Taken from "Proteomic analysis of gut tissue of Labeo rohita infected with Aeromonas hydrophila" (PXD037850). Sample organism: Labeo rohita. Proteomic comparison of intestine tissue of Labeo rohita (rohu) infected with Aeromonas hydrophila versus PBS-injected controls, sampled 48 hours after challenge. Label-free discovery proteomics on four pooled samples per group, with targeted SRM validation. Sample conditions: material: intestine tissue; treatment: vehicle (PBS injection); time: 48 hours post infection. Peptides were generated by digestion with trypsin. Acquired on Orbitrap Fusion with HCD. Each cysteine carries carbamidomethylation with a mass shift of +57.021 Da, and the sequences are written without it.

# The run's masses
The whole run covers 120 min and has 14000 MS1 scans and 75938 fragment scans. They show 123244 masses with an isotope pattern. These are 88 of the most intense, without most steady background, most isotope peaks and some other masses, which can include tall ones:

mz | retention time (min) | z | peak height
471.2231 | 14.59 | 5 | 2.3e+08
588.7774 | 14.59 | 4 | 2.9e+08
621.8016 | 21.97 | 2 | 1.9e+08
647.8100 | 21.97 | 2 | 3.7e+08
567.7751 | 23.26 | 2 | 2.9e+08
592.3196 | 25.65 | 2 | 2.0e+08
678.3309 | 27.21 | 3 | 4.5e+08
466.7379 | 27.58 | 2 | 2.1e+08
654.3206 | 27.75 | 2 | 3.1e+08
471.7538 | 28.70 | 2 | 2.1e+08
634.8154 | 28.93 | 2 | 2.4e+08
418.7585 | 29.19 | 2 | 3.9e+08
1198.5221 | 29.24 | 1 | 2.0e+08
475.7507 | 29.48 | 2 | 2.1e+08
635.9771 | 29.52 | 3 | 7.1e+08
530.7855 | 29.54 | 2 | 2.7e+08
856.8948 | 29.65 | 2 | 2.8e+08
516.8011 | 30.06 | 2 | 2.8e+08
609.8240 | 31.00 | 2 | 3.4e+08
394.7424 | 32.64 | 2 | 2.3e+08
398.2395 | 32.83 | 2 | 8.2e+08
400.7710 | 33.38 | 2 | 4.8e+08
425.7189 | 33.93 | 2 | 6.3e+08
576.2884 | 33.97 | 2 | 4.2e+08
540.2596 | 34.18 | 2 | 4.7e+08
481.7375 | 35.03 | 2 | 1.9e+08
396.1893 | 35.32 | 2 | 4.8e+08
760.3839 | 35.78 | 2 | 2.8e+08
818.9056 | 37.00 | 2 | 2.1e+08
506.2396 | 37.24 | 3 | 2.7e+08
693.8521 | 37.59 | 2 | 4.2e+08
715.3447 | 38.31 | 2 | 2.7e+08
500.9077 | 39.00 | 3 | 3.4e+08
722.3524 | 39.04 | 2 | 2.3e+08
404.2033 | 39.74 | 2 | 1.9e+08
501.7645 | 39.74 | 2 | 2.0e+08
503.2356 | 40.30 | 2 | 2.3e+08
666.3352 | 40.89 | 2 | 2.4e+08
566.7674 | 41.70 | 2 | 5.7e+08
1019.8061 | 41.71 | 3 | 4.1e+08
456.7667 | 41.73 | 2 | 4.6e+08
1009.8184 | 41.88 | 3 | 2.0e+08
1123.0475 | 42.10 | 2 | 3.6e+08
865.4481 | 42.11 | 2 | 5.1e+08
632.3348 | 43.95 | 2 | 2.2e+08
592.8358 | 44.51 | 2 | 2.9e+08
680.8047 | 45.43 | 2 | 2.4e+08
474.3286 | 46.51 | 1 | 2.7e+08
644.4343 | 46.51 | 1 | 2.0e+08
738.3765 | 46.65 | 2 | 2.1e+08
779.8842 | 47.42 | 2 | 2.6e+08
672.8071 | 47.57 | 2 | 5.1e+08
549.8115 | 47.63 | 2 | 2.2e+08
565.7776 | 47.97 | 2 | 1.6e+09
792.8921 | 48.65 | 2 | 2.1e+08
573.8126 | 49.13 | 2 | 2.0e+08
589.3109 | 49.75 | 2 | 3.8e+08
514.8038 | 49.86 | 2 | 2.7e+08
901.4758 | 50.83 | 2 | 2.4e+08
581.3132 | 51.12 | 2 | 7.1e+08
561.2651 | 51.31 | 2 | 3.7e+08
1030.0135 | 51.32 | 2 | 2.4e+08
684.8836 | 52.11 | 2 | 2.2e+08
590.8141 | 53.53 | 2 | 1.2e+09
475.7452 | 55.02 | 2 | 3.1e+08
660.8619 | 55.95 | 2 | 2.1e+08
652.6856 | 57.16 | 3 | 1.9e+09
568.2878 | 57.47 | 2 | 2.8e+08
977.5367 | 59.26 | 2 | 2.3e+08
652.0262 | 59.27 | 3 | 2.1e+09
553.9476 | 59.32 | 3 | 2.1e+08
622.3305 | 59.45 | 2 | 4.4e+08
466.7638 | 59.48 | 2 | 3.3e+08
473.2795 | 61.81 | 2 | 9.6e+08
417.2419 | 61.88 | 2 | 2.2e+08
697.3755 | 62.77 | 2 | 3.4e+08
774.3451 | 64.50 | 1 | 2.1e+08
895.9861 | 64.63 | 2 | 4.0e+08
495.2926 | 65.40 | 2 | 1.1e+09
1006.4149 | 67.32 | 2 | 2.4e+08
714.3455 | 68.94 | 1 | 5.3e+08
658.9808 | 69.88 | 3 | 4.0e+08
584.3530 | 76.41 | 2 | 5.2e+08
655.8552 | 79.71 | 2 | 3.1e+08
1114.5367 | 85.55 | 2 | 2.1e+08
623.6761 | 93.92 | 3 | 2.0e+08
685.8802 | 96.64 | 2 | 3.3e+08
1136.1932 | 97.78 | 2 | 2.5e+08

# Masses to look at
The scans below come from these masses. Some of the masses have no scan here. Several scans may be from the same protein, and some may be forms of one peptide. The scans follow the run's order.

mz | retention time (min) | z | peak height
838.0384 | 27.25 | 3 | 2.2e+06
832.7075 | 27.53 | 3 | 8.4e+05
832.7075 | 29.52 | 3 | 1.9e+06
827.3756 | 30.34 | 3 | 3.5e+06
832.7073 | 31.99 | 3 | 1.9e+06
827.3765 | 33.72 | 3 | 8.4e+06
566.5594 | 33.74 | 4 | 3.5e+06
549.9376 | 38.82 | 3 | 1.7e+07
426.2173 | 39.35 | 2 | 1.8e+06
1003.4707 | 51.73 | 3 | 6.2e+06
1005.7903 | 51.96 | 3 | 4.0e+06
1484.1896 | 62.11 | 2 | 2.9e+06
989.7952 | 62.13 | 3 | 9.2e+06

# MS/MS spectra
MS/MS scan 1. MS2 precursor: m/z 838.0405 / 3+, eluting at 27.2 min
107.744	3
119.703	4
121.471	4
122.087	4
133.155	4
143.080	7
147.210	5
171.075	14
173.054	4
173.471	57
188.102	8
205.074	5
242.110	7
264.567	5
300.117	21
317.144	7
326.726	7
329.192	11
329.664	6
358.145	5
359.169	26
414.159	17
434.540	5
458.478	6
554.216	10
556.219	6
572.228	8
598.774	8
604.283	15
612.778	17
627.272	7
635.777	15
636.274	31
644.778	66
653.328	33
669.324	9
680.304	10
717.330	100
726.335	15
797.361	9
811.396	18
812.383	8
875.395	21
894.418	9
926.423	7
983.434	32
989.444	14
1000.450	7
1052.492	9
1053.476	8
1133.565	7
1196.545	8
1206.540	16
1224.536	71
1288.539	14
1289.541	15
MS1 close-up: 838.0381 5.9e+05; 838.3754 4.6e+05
Peptide: GDTGP(+15.99)AGPKGEP(+15.99)GAP(+15.99)GENGTP(+15.99)GAM(+15.99)GPR
Reliability: outside chance, 35%
Ion assignments: 143.080 = internal-GP(+15.99)-28; 171.075 = internal-GP(+15.99); 173.054 = b2; 242.110 = internal-GP(+15.99)A; 300.117 = internal-GEP(+15.99); 329.192 = y3; 359.169 = y7^2; 414.159 = internal-P(+15.99)GEN; 554.216 = b7-18; 572.228 = b7; 604.283 = y6; 612.778 = b14^2; 635.777 = y13-18^2; 636.274 = y13-17^2; 644.778 = y13^2; 653.328 = y7-64; 680.304 = y14^2; 717.330 = y7; 797.361 = b9; 811.396 = y9-64; 875.395 = y9; 983.434 = b11; 989.444 = y10; 1196.545 = a14; 1206.540 = b14-18; 1224.536 = b14; 1288.539 = y13; 1289.541 = y13 isotope

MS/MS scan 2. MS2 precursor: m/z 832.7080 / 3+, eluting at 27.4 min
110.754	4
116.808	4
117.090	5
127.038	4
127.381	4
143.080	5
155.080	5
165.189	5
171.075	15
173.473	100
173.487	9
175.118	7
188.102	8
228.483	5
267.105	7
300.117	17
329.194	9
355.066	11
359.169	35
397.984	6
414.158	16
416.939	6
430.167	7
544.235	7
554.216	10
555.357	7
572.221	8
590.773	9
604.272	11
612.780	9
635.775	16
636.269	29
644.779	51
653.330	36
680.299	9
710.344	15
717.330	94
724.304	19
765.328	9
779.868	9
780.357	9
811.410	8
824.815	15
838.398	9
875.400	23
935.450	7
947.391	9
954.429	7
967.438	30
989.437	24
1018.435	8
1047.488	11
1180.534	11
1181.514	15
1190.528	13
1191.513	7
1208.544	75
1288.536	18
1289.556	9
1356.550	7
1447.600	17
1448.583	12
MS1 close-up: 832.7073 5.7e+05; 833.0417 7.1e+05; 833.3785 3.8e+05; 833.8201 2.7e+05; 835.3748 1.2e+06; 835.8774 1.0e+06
Peptide: GDTGPAGPKGEP(+15.99)GAP(+15.99)GENGTP(+15.99)GAM(+15.99)GPR
Reliability: outside chance, 35%
Ion assignments: 143.080 = internal-P(+15.99)G-28; 155.080 = internal-GP; 171.075 = internal-P(+15.99)G; 175.118 = y1; 300.117 = internal-GEP(+15.99); 329.194 = y3; 359.169 = y7^2; 414.158 = internal-P(+15.99)GEN; 604.272 = y6; 612.780 = y13-64^2; 635.775 = y13-18^2; 636.269 = y13-17^2; 644.779 = y13^2; 653.330 = y7-64; 680.299 = y14^2; 717.330 = y7; 765.328 = y16^2; 838.398 = b10; 875.400 = y9; 967.438 = b11; 989.437 = y10; 1190.528 = b14-18; 1191.513 = b14-17; 1208.544 = b14; 1288.536 = y13

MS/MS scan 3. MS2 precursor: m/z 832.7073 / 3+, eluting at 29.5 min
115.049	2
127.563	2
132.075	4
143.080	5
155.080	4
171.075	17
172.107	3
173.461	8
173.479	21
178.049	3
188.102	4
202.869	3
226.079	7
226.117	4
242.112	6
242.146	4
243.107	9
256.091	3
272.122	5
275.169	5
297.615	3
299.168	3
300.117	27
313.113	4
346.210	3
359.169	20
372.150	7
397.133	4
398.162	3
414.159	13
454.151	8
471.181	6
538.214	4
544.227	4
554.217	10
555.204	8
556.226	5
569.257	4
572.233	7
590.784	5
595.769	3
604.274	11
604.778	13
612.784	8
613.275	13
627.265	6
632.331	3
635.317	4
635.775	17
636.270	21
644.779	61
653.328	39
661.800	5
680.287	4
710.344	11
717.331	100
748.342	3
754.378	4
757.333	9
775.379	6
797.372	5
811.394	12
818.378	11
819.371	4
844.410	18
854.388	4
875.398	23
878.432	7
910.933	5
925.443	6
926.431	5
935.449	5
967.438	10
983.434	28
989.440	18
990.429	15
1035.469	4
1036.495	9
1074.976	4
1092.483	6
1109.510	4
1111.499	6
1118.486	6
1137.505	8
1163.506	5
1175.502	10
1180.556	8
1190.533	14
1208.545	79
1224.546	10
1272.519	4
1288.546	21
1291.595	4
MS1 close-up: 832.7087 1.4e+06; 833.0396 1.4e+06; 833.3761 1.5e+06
Peptide: GDTGP(+15.99)AGPKGEPGAP(+15.99)GENGTP(+15.99)GAM(+15.99)GPR
Reliability: uncertain, 50%
Runners-up: GDTGP(+15.99)AGPKGEPGAP(+15.99)GENGTP(+15.99)GAMGP(+15.99)R (outside chance, 10%); GDTGPAGP(+15.99)KGEPGAP(+15.99)GENGTP(+15.99)GAM(+15.99)GPR (outside chance, 5%)
Too few site-determining ions to place the modification firmly.
Ion assignments for the leading candidate: 143.080 = internal-GP(+15.99)-28; 155.080 = internal-GP; 171.075 = internal-GP(+15.99); 226.117 = internal-AGP; 242.112 = internal-GP(+15.99)A; 256.091 = b3-18; 272.122 = internal-TGP(+15.99); 300.117 = internal-P(+15.99)GE; 313.113 = b4-18; 359.169 = y7^2; 414.159 = internal-P(+15.99)GEN; 471.181 = internal-P(+15.99)GENG; 554.217 = b7-18; 569.257 = b13^2; 572.233 = b7; 595.769 = b14-18^2; 604.778 = b14^2; 635.775 = y13-18^2; 636.270 = y13-17^2; 644.779 = y13^2; 653.328 = y7-64; 717.331 = y7; 754.378 = y8-64; 757.333 = y16^2; 797.372 = b9; 811.394 = y9-64; 818.378 = y8; 854.388 = b10; 875.398 = y9; 925.443 = y10-64; 983.434 = b11; 989.440 = y10; 1074.976 = y23-17^2; 1109.510 = a13; 1111.499 = y12-64; 1118.486 = y11; 1137.505 = b13; 1175.502 = y12; 1180.556 = a14; 1190.533 = b14-18; 1208.545 = b14; 1224.546 = y13-64; 1288.546 = y13

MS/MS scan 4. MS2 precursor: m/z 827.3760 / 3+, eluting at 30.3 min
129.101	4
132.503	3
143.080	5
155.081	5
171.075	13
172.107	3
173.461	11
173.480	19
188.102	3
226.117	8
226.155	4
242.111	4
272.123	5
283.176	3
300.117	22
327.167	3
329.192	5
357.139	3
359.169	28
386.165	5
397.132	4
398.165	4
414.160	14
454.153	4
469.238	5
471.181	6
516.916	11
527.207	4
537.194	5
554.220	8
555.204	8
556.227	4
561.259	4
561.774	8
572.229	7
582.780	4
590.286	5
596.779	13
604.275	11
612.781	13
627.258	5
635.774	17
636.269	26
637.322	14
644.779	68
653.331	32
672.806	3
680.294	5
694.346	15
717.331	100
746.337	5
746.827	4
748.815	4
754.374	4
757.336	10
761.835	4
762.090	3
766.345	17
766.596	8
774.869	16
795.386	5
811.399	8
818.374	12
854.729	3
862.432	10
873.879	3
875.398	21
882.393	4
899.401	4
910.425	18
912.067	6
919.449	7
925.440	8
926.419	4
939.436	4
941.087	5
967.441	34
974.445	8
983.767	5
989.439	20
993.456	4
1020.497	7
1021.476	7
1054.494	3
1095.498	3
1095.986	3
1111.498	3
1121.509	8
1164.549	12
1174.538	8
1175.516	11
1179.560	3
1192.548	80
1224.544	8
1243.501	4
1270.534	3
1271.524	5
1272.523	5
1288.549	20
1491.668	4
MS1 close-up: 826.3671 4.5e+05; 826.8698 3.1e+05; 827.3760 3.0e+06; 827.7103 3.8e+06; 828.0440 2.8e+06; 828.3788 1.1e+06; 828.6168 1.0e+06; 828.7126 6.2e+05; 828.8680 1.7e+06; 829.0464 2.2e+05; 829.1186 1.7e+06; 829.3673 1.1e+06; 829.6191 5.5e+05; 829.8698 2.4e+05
Peptide: GDTGPAGPKGEPGAP(+15.99)GENGTP(+15.99)GAM(+15.99)GPR
Reliability: uncertain, 40%
Ion assignments: 143.080 = internal-P(+15.99)G-28; 155.081 = internal-GP; 171.075 = internal-P(+15.99)G; 226.117 = internal-GPA; 226.155 = internal-PK; 242.111 = internal-GAP(+15.99); 272.123 = internal-GTP(+15.99); 283.176 = internal-GPK; 300.117 = internal-P(+15.99)GE; 327.167 = y7-64^2; 329.192 = y3; 359.169 = y7^2; 386.165 = internal-NGTP(+15.99); 414.160 = internal-P(+15.99)GEN; 471.181 = internal-P(+15.99)GENG; 556.227 = b7; 561.259 = b13^2; 572.229 = internal-P(+15.99)GENGT; 596.779 = b14^2; 604.275 = y6; 612.781 = y13-64^2; 635.774 = y13-18^2; 636.269 = y13-17^2; 644.779 = y13^2; 653.331 = y7-64; 672.806 = b16-18^2; 680.294 = y14^2; 717.331 = y7; 746.337 = b17^2; 748.815 = y16-17^2; 754.374 = y8-64; 757.336 = y16^2; 811.399 = y9-64; 818.374 = y8; 873.879 = b20-17^2; 875.398 = y9; 882.393 = b20^2; 925.440 = y10-64; 967.441 = b11; 989.439 = y10; 1095.498 = y24-17^2; 1111.498 = y12-64; 1121.509 = b13; 1164.549 = a14; 1174.538 = b14-18; 1175.516 = y12; 1192.548 = b14; 1270.534 = y13-18; 1271.524 = y13-17; 1272.523 = y13-17 isotope; 1288.549 = y13; 1491.668 = b17

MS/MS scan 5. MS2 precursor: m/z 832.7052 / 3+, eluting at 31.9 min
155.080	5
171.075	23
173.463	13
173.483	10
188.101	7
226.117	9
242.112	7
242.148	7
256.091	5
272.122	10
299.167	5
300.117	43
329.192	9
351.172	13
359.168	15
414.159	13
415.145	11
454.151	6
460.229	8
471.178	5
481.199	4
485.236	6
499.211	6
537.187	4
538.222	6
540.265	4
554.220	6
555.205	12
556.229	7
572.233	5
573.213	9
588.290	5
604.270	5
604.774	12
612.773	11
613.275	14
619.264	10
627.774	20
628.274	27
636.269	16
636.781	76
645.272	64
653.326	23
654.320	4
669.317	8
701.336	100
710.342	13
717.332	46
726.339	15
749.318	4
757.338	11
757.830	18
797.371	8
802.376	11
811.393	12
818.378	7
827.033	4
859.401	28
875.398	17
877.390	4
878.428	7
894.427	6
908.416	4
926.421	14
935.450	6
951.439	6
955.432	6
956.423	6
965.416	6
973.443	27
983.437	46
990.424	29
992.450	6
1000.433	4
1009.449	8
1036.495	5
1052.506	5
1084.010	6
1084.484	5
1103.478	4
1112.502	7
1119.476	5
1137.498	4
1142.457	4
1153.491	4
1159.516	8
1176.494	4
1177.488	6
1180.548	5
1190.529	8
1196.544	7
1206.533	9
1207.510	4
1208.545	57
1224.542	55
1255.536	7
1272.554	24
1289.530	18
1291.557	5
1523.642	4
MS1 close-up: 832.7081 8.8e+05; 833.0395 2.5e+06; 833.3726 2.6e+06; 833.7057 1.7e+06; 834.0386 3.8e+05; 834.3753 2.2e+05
Peptide: GDTGPAGP(+15.99)KGEP(+15.99)GAP(+15.99)GENGTP(+15.99)GAMGPR
Reliability: favoured, 70%
Ion assignments: 155.080 = internal-GP; 171.075 = internal-GP(+15.99); 226.117 = internal-GPA; 242.112 = internal-AGP(+15.99); 242.148 = internal-P(+15.99)K; 256.091 = b3-18; 272.122 = internal-GTP(+15.99); 299.167 = internal-GP(+15.99)K; 300.117 = internal-GEP(+15.99); 329.192 = y3; 351.172 = y7^2; 414.159 = internal-P(+15.99)GEN; 460.229 = y4; 471.178 = internal-P(+15.99)GENG; 481.199 = b6-18; 499.211 = b6; 538.222 = b7-18; 556.229 = b7; 588.290 = y6; 604.270 = b14-17^2; 612.773 = b14^2; 613.275 = b14^2 isotope; 627.774 = y13-18^2; 628.274 = y13-17^2; 636.781 = y13^2; 701.336 = y7; 757.338 = y16^2; 797.371 = b9; 802.376 = y8; 827.033 = parent-17^3; 859.401 = y9; 955.432 = y10-18; 956.423 = y10-17; 965.416 = b11-18; 973.443 = y10; 983.437 = b11; 990.424 = y21-18^2; 1084.484 = y11-18; 1103.478 = y24-17^2; 1153.491 = b13; 1159.516 = y12; 1196.544 = a14; 1206.533 = b14-18; 1207.510 = b14-17; 1224.542 = b14; 1255.536 = y13-17; 1272.554 = y13; 1523.642 = b17

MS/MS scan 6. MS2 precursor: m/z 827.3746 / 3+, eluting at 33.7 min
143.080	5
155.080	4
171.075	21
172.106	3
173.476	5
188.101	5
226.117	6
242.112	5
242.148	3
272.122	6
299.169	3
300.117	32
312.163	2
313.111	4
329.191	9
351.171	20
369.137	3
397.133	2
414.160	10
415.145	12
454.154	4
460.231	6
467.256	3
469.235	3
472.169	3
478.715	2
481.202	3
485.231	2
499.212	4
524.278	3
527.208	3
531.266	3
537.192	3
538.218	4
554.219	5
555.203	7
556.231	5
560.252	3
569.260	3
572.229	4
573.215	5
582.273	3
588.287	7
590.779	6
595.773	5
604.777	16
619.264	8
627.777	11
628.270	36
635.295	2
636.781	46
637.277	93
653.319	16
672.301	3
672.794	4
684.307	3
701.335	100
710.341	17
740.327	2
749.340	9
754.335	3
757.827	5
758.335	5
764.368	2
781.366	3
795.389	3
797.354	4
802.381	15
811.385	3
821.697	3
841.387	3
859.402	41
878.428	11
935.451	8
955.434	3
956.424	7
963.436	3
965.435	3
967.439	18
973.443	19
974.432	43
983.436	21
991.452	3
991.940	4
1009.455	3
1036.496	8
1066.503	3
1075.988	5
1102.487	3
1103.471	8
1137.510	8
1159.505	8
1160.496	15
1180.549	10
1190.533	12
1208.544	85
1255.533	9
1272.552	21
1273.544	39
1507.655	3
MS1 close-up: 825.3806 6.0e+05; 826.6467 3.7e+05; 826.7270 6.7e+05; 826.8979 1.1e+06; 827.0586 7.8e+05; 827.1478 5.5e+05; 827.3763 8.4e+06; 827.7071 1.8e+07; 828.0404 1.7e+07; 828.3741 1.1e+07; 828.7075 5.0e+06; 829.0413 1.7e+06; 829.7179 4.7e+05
Peptide: GDTGPAGP(+15.99)KGEPGAP(+15.99)GENGTP(+15.99)GAMGPR
Reliability: uncertain, 50%
Runners-up: GDTGPAGPKGEP(+15.99)GAP(+15.99)GENGTP(+15.99)GAMGPR (outside chance, 15%)
Too few site-determining ions to place the modification firmly.
Ion assignments for the leading candidate: 143.080 = internal-GP(+15.99)-28; 155.080 = internal-GP; 171.075 = internal-GP(+15.99); 226.117 = internal-GPA; 242.112 = internal-AGP(+15.99); 242.148 = internal-P(+15.99)K; 272.122 = internal-GTP(+15.99); 299.169 = internal-GP(+15.99)K; 300.117 = internal-P(+15.99)GE; 312.163 = y3-17; 313.111 = b4-18; 329.191 = y3; 351.171 = y7^2; 414.160 = internal-P(+15.99)GEN; 460.231 = y4; 467.256 = internal-PAGP(+15.99)K; 478.715 = y10-17^2; 481.202 = b6-18; 499.212 = b6; 524.278 = internal-PAGP(+15.99)KG; 531.266 = y5; 538.218 = b7-18; 556.231 = b7; 560.252 = b13-18^2; 569.260 = b13^2; 572.229 = internal-P(+15.99)GENGT; 588.287 = y6; 595.773 = b14-18^2; 604.777 = b14^2; 627.777 = y13-18^2; 628.270 = y13-17^2; 636.781 = y13^2; 672.301 = y14^2; 684.307 = y7-17; 701.335 = y7; 740.327 = y16-18^2; 749.340 = y16^2; 754.335 = b17^2; 802.381 = y8; 821.697 = parent-17^3; 841.387 = y9-18; 859.402 = y9; 955.434 = y10-18; 956.424 = y10-17; 965.435 = b11-18; 973.443 = y10; 983.436 = b11; 991.452 = y21^2; 1102.487 = y11; 1137.510 = b13; 1159.505 = y12; 1180.549 = a14; 1190.533 = b14-18; 1208.544 = b14; 1255.533 = y13-17; 1272.552 = y13; 1507.655 = b17

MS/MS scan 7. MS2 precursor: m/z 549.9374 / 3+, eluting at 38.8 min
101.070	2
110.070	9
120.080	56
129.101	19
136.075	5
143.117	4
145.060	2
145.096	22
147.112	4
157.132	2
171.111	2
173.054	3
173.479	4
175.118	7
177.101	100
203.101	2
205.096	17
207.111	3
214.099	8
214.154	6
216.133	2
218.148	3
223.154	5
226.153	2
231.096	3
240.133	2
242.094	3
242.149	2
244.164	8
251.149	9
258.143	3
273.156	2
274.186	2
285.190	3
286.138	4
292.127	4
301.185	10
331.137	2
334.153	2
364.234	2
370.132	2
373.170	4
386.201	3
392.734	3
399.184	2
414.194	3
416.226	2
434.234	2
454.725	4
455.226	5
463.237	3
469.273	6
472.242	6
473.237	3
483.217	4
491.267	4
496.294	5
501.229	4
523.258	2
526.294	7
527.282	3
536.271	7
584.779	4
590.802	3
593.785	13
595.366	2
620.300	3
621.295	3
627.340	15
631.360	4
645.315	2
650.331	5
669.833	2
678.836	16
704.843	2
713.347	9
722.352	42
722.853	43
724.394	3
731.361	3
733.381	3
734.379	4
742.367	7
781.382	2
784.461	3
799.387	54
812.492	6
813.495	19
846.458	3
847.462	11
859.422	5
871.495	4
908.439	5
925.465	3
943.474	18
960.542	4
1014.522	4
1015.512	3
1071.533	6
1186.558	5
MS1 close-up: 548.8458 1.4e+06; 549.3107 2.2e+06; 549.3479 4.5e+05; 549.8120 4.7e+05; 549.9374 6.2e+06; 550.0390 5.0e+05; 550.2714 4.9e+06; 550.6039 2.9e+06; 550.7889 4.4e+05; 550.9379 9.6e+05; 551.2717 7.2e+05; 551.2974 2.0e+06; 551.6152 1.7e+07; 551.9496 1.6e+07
Peptide: unassigned

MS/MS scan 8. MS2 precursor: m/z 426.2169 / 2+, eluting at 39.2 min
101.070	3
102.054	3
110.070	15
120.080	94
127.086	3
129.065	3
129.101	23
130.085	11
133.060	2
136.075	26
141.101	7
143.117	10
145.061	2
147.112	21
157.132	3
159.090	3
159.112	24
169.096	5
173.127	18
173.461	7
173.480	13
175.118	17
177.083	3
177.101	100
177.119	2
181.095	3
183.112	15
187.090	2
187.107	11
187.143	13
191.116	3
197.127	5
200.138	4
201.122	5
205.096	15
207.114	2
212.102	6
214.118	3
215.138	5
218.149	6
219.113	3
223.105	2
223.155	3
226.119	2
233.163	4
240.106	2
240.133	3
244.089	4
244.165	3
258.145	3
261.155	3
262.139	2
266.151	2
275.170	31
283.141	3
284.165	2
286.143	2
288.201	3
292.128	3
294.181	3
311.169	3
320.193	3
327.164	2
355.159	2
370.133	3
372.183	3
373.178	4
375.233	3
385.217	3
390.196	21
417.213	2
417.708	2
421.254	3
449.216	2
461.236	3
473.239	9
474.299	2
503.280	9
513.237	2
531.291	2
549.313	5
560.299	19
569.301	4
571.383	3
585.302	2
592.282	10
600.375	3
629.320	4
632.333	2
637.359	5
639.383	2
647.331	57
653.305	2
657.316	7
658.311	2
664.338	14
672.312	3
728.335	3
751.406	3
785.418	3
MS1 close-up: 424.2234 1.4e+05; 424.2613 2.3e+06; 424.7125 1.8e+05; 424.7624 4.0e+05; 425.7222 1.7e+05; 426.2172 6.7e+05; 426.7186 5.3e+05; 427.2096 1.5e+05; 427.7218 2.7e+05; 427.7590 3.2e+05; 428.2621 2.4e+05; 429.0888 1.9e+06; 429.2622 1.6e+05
Peptide: GFSGLDGAK
Reliability: secure, 99%
Ion assignments: 101.070 = internal-GA-28; 120.080 = imm(F); 129.065 = internal-GA; 129.101 = y1-18; 130.085 = y1-17; 145.061 = internal-SG; 147.112 = y1; 177.101 = a2; 187.090 = y4-17^2; 200.138 = y2-18; 201.122 = y2-17; 205.096 = b2; 218.149 = y2; 244.089 = internal-DGA; 258.145 = y3-17; 275.170 = y3; 292.128 = b3; 372.183 = y4-18; 390.196 = y4; 417.213 = parent-18^2; 503.280 = y5; 560.299 = y6; 629.320 = y7-18; 647.331 = y7

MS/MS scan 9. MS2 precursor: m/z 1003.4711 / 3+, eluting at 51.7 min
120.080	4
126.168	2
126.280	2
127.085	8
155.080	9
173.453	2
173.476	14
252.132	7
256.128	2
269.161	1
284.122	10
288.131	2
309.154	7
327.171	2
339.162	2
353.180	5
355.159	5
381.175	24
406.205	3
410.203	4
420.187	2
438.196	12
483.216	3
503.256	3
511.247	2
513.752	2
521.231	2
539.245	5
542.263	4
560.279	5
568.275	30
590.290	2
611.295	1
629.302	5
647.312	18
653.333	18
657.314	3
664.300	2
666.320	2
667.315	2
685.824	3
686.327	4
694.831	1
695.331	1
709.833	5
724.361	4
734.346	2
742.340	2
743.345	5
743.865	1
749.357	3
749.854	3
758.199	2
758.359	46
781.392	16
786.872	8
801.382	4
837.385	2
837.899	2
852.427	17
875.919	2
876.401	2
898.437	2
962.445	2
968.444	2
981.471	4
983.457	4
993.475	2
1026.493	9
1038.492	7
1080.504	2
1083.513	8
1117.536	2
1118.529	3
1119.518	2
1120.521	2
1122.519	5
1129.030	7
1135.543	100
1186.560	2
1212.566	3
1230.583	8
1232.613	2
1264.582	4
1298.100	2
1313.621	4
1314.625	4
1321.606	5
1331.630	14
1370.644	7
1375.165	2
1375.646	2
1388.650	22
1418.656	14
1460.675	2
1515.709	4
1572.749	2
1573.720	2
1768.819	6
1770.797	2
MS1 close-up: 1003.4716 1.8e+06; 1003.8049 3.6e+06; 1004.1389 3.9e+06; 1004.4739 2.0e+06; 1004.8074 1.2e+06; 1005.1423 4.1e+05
Peptide: no peptide assigned

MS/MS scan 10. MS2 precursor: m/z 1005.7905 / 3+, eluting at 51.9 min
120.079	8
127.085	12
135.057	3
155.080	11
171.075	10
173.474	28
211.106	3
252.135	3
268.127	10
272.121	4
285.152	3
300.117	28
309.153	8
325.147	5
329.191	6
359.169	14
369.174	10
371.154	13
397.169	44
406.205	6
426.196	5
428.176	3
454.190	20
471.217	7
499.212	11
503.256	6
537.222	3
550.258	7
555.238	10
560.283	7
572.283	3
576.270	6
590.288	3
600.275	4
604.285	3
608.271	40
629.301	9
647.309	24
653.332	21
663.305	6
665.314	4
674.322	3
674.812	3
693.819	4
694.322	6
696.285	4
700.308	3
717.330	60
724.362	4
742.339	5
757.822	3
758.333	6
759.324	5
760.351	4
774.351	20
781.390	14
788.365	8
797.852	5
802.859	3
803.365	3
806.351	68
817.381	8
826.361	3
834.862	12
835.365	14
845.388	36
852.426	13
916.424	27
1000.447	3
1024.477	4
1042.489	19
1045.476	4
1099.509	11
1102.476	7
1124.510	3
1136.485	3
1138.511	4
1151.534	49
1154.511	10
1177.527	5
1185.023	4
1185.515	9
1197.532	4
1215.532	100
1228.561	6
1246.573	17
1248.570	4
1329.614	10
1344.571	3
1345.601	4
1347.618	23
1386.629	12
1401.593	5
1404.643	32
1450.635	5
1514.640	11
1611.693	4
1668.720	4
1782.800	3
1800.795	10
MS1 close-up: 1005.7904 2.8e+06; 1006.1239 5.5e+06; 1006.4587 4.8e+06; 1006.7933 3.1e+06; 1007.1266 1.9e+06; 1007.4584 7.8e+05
Peptide: GPPGPPGSP(+15.99)GPQGFTGPP(+15.99)GEP(+15.99)GEAGAP(+15.99)GAM(+15.99)GPR
Reliability: favoured, 70%
Ion assignments: 120.079 = imm(F); 127.085 = a2; 155.080 = b2; 171.075 = internal-P(+15.99)G; 211.106 = internal-PP(+15.99); 252.135 = b3; 268.127 = internal-P(+15.99)GP; 300.117 = internal-P(+15.99)GE; 309.153 = b4; 325.147 = internal-GPP(+15.99)G; 329.191 = y3; 359.169 = y7^2; 369.174 = internal-TGPP(+15.99); 371.154 = internal-P(+15.99)GEA; 397.169 = internal-PP(+15.99)GE; 406.205 = b5; 428.176 = internal-P(+15.99)GEAG; 499.212 = internal-P(+15.99)GEAGA; 503.256 = b6; 560.283 = b7; 576.270 = y13-64^2; 600.275 = internal-P(+15.99)GPQGF; 604.285 = y6; 608.271 = y13^2; 629.301 = b8-18; 647.309 = b8; 653.332 = y7-64; 700.308 = y7-17; 717.330 = y7; 742.339 = b9-18; 757.822 = y16^2; 760.351 = b9; 774.351 = y17-64^2; 781.390 = y9-64; 788.365 = y8; 802.859 = y18-64^2; 803.365 = y18-64^2 isotope; 806.351 = y17^2; 817.381 = b10; 834.862 = y18^2; 835.365 = y18^2 isotope; 845.388 = y9; 852.426 = y10-64; 916.424 = y10; 1024.477 = b12-18; 1042.489 = b12; 1045.476 = y11; 1099.509 = b13; 1102.476 = y12; 1151.534 = y13-64; 1185.023 = y25^2; 1185.515 = y25^2 isotope; 1197.532 = y13-18; 1215.532 = y13; 1228.561 = b14-18; 1246.573 = b14; 1329.614 = b15-18; 1344.571 = y14; 1347.618 = b15; 1386.629 = b16-18; 1401.593 = y15; 1404.643 = b16; 1514.640 = y16; 1611.693 = y17; 1668.720 = y18; 1782.800 = b20-18; 1800.795 = b20

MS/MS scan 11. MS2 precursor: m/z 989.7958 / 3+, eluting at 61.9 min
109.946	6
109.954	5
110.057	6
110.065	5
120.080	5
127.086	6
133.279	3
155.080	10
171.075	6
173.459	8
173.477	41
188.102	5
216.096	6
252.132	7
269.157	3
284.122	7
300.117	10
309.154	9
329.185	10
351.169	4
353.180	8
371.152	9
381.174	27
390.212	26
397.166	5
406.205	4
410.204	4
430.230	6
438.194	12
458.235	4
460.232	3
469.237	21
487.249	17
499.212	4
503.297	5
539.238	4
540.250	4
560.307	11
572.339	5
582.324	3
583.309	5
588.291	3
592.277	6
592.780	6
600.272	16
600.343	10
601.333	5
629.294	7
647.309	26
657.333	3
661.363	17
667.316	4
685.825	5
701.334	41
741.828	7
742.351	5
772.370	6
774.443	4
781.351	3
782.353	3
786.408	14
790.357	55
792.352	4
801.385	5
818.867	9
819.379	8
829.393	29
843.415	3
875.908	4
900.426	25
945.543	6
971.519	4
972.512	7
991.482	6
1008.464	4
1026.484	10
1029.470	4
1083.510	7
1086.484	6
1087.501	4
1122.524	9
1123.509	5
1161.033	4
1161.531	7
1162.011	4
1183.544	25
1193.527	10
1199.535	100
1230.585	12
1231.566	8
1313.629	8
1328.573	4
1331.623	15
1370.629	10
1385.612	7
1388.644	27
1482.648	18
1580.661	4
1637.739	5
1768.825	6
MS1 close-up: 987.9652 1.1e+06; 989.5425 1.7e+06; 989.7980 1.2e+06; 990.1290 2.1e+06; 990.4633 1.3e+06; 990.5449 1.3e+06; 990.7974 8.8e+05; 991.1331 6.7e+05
Peptide: GPPGPPGSPGPQGFTGPPGEP(+15.99)GEAGAP(+15.99)GAMGPR
Reliability: probable, 90%
Ion assignments: 120.080 = imm(F); 127.086 = a2; 155.080 = b2; 171.075 = internal-P(+15.99)G; 252.132 = b3; 284.122 = internal-PGE; 300.117 = internal-GEP(+15.99); 309.154 = b4; 329.185 = y3; 351.169 = y7^2; 353.180 = internal-TGPP; 371.152 = internal-P(+15.99)GEA; 381.174 = internal-PPGE; 397.166 = internal-PGEP(+15.99); 406.205 = b5; 460.232 = y4; 499.212 = internal-P(+15.99)GEAGA; 588.291 = y6; 600.272 = y13^2; 629.294 = b8-18; 647.309 = b8; 701.334 = y7; 741.828 = y16^2; 772.370 = y8; 781.351 = y17-18^2; 790.357 = y17^2; 801.385 = b10; 818.867 = y18^2; 829.393 = y9; 900.426 = y10; 1026.484 = b12; 1029.470 = y11; 1083.510 = b13; 1086.484 = y12; 1161.033 = y25^2; 1161.531 = y25^2 isotope; 1199.535 = y13; 1230.585 = b14; 1313.629 = b15-18; 1328.573 = y14; 1331.623 = b15; 1370.629 = b16-18; 1385.612 = y15; 1388.644 = b16; 1482.648 = y16; 1768.825 = b20

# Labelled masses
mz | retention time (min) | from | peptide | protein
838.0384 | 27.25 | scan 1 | GDTGP(+15.99)AGPKGEP(+15.99)GAP(+15.99)GENGTP(+15.99)GAM(+15.99)GPR (only a guess) | Collagen alpha-1(I) chain (A0ABQ8MUG8), if the peptide is right
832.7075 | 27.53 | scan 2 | GDTGPAGPKGEP(+15.99)GAP(+15.99)GENGTP(+15.99)GAM(+15.99)GPR (only a guess) | Collagen alpha-1(I) chain (A0ABQ8MUG8), if the peptide is right
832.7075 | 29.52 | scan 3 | GDTGP(+15.99)AGPKGEPGAP(+15.99)GENGTP(+15.99)GAM(+15.99)GPR (uncertain) | Collagen alpha-1(I) chain (A0ABQ8MUG8), if the peptide is right
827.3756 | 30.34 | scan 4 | GDTGPAGPKGEPGAP(+15.99)GENGTP(+15.99)GAM(+15.99)GPR (only a guess) | Collagen alpha-1(I) chain (A0ABQ8MUG8), if the peptide is right
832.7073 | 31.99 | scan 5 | GDTGPAGP(+15.99)KGEP(+15.99)GAP(+15.99)GENGTP(+15.99)GAMGPR (uncertain) | Collagen alpha-1(I) chain (A0ABQ8MUG8), if the peptide is right
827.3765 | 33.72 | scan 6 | GDTGPAGP(+15.99)KGEPGAP(+15.99)GENGTP(+15.99)GAMGPR (only a guess) | Collagen alpha-1(I) chain (A0ABQ8MUG8), if the peptide is right
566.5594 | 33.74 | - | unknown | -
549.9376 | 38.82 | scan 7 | unknown | -
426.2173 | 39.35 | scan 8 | GFSGLDGAK | Collagen alpha-1(I) chain (A0ABQ8MUG8)
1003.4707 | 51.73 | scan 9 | unknown | -
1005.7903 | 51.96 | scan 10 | GPPGPPGSP(+15.99)GPQGFTGPP(+15.99)GEP(+15.99)GEAGAP(+15.99)GAM(+15.99)GPR (uncertain) | Collagen alpha-1(I) chain (A0ABQ8MUG8), if the peptide is right
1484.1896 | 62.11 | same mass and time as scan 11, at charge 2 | GPPGPPGSPGPQGFTGPPGEP(+15.99)GEAGAP(+15.99)GAMGPR | Collagen alpha-1(I) chain (A0ABQ8MUG8)
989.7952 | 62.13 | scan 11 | GPPGPPGSPGPQGFTGPPGEP(+15.99)GEAGAP(+15.99)GAMGPR | Collagen alpha-1(I) chain (A0ABQ8MUG8)

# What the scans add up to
- Scans 8 and 11: 2 peptides of Collagen alpha-1(I) chain (H4Q32_010349, A0ABQ8MUG8). These scans cover residues 173-205 and 254-262 of its 1462 residues. Scans 1, 2, 3, 4, 5, 6 and 10 may belong here too.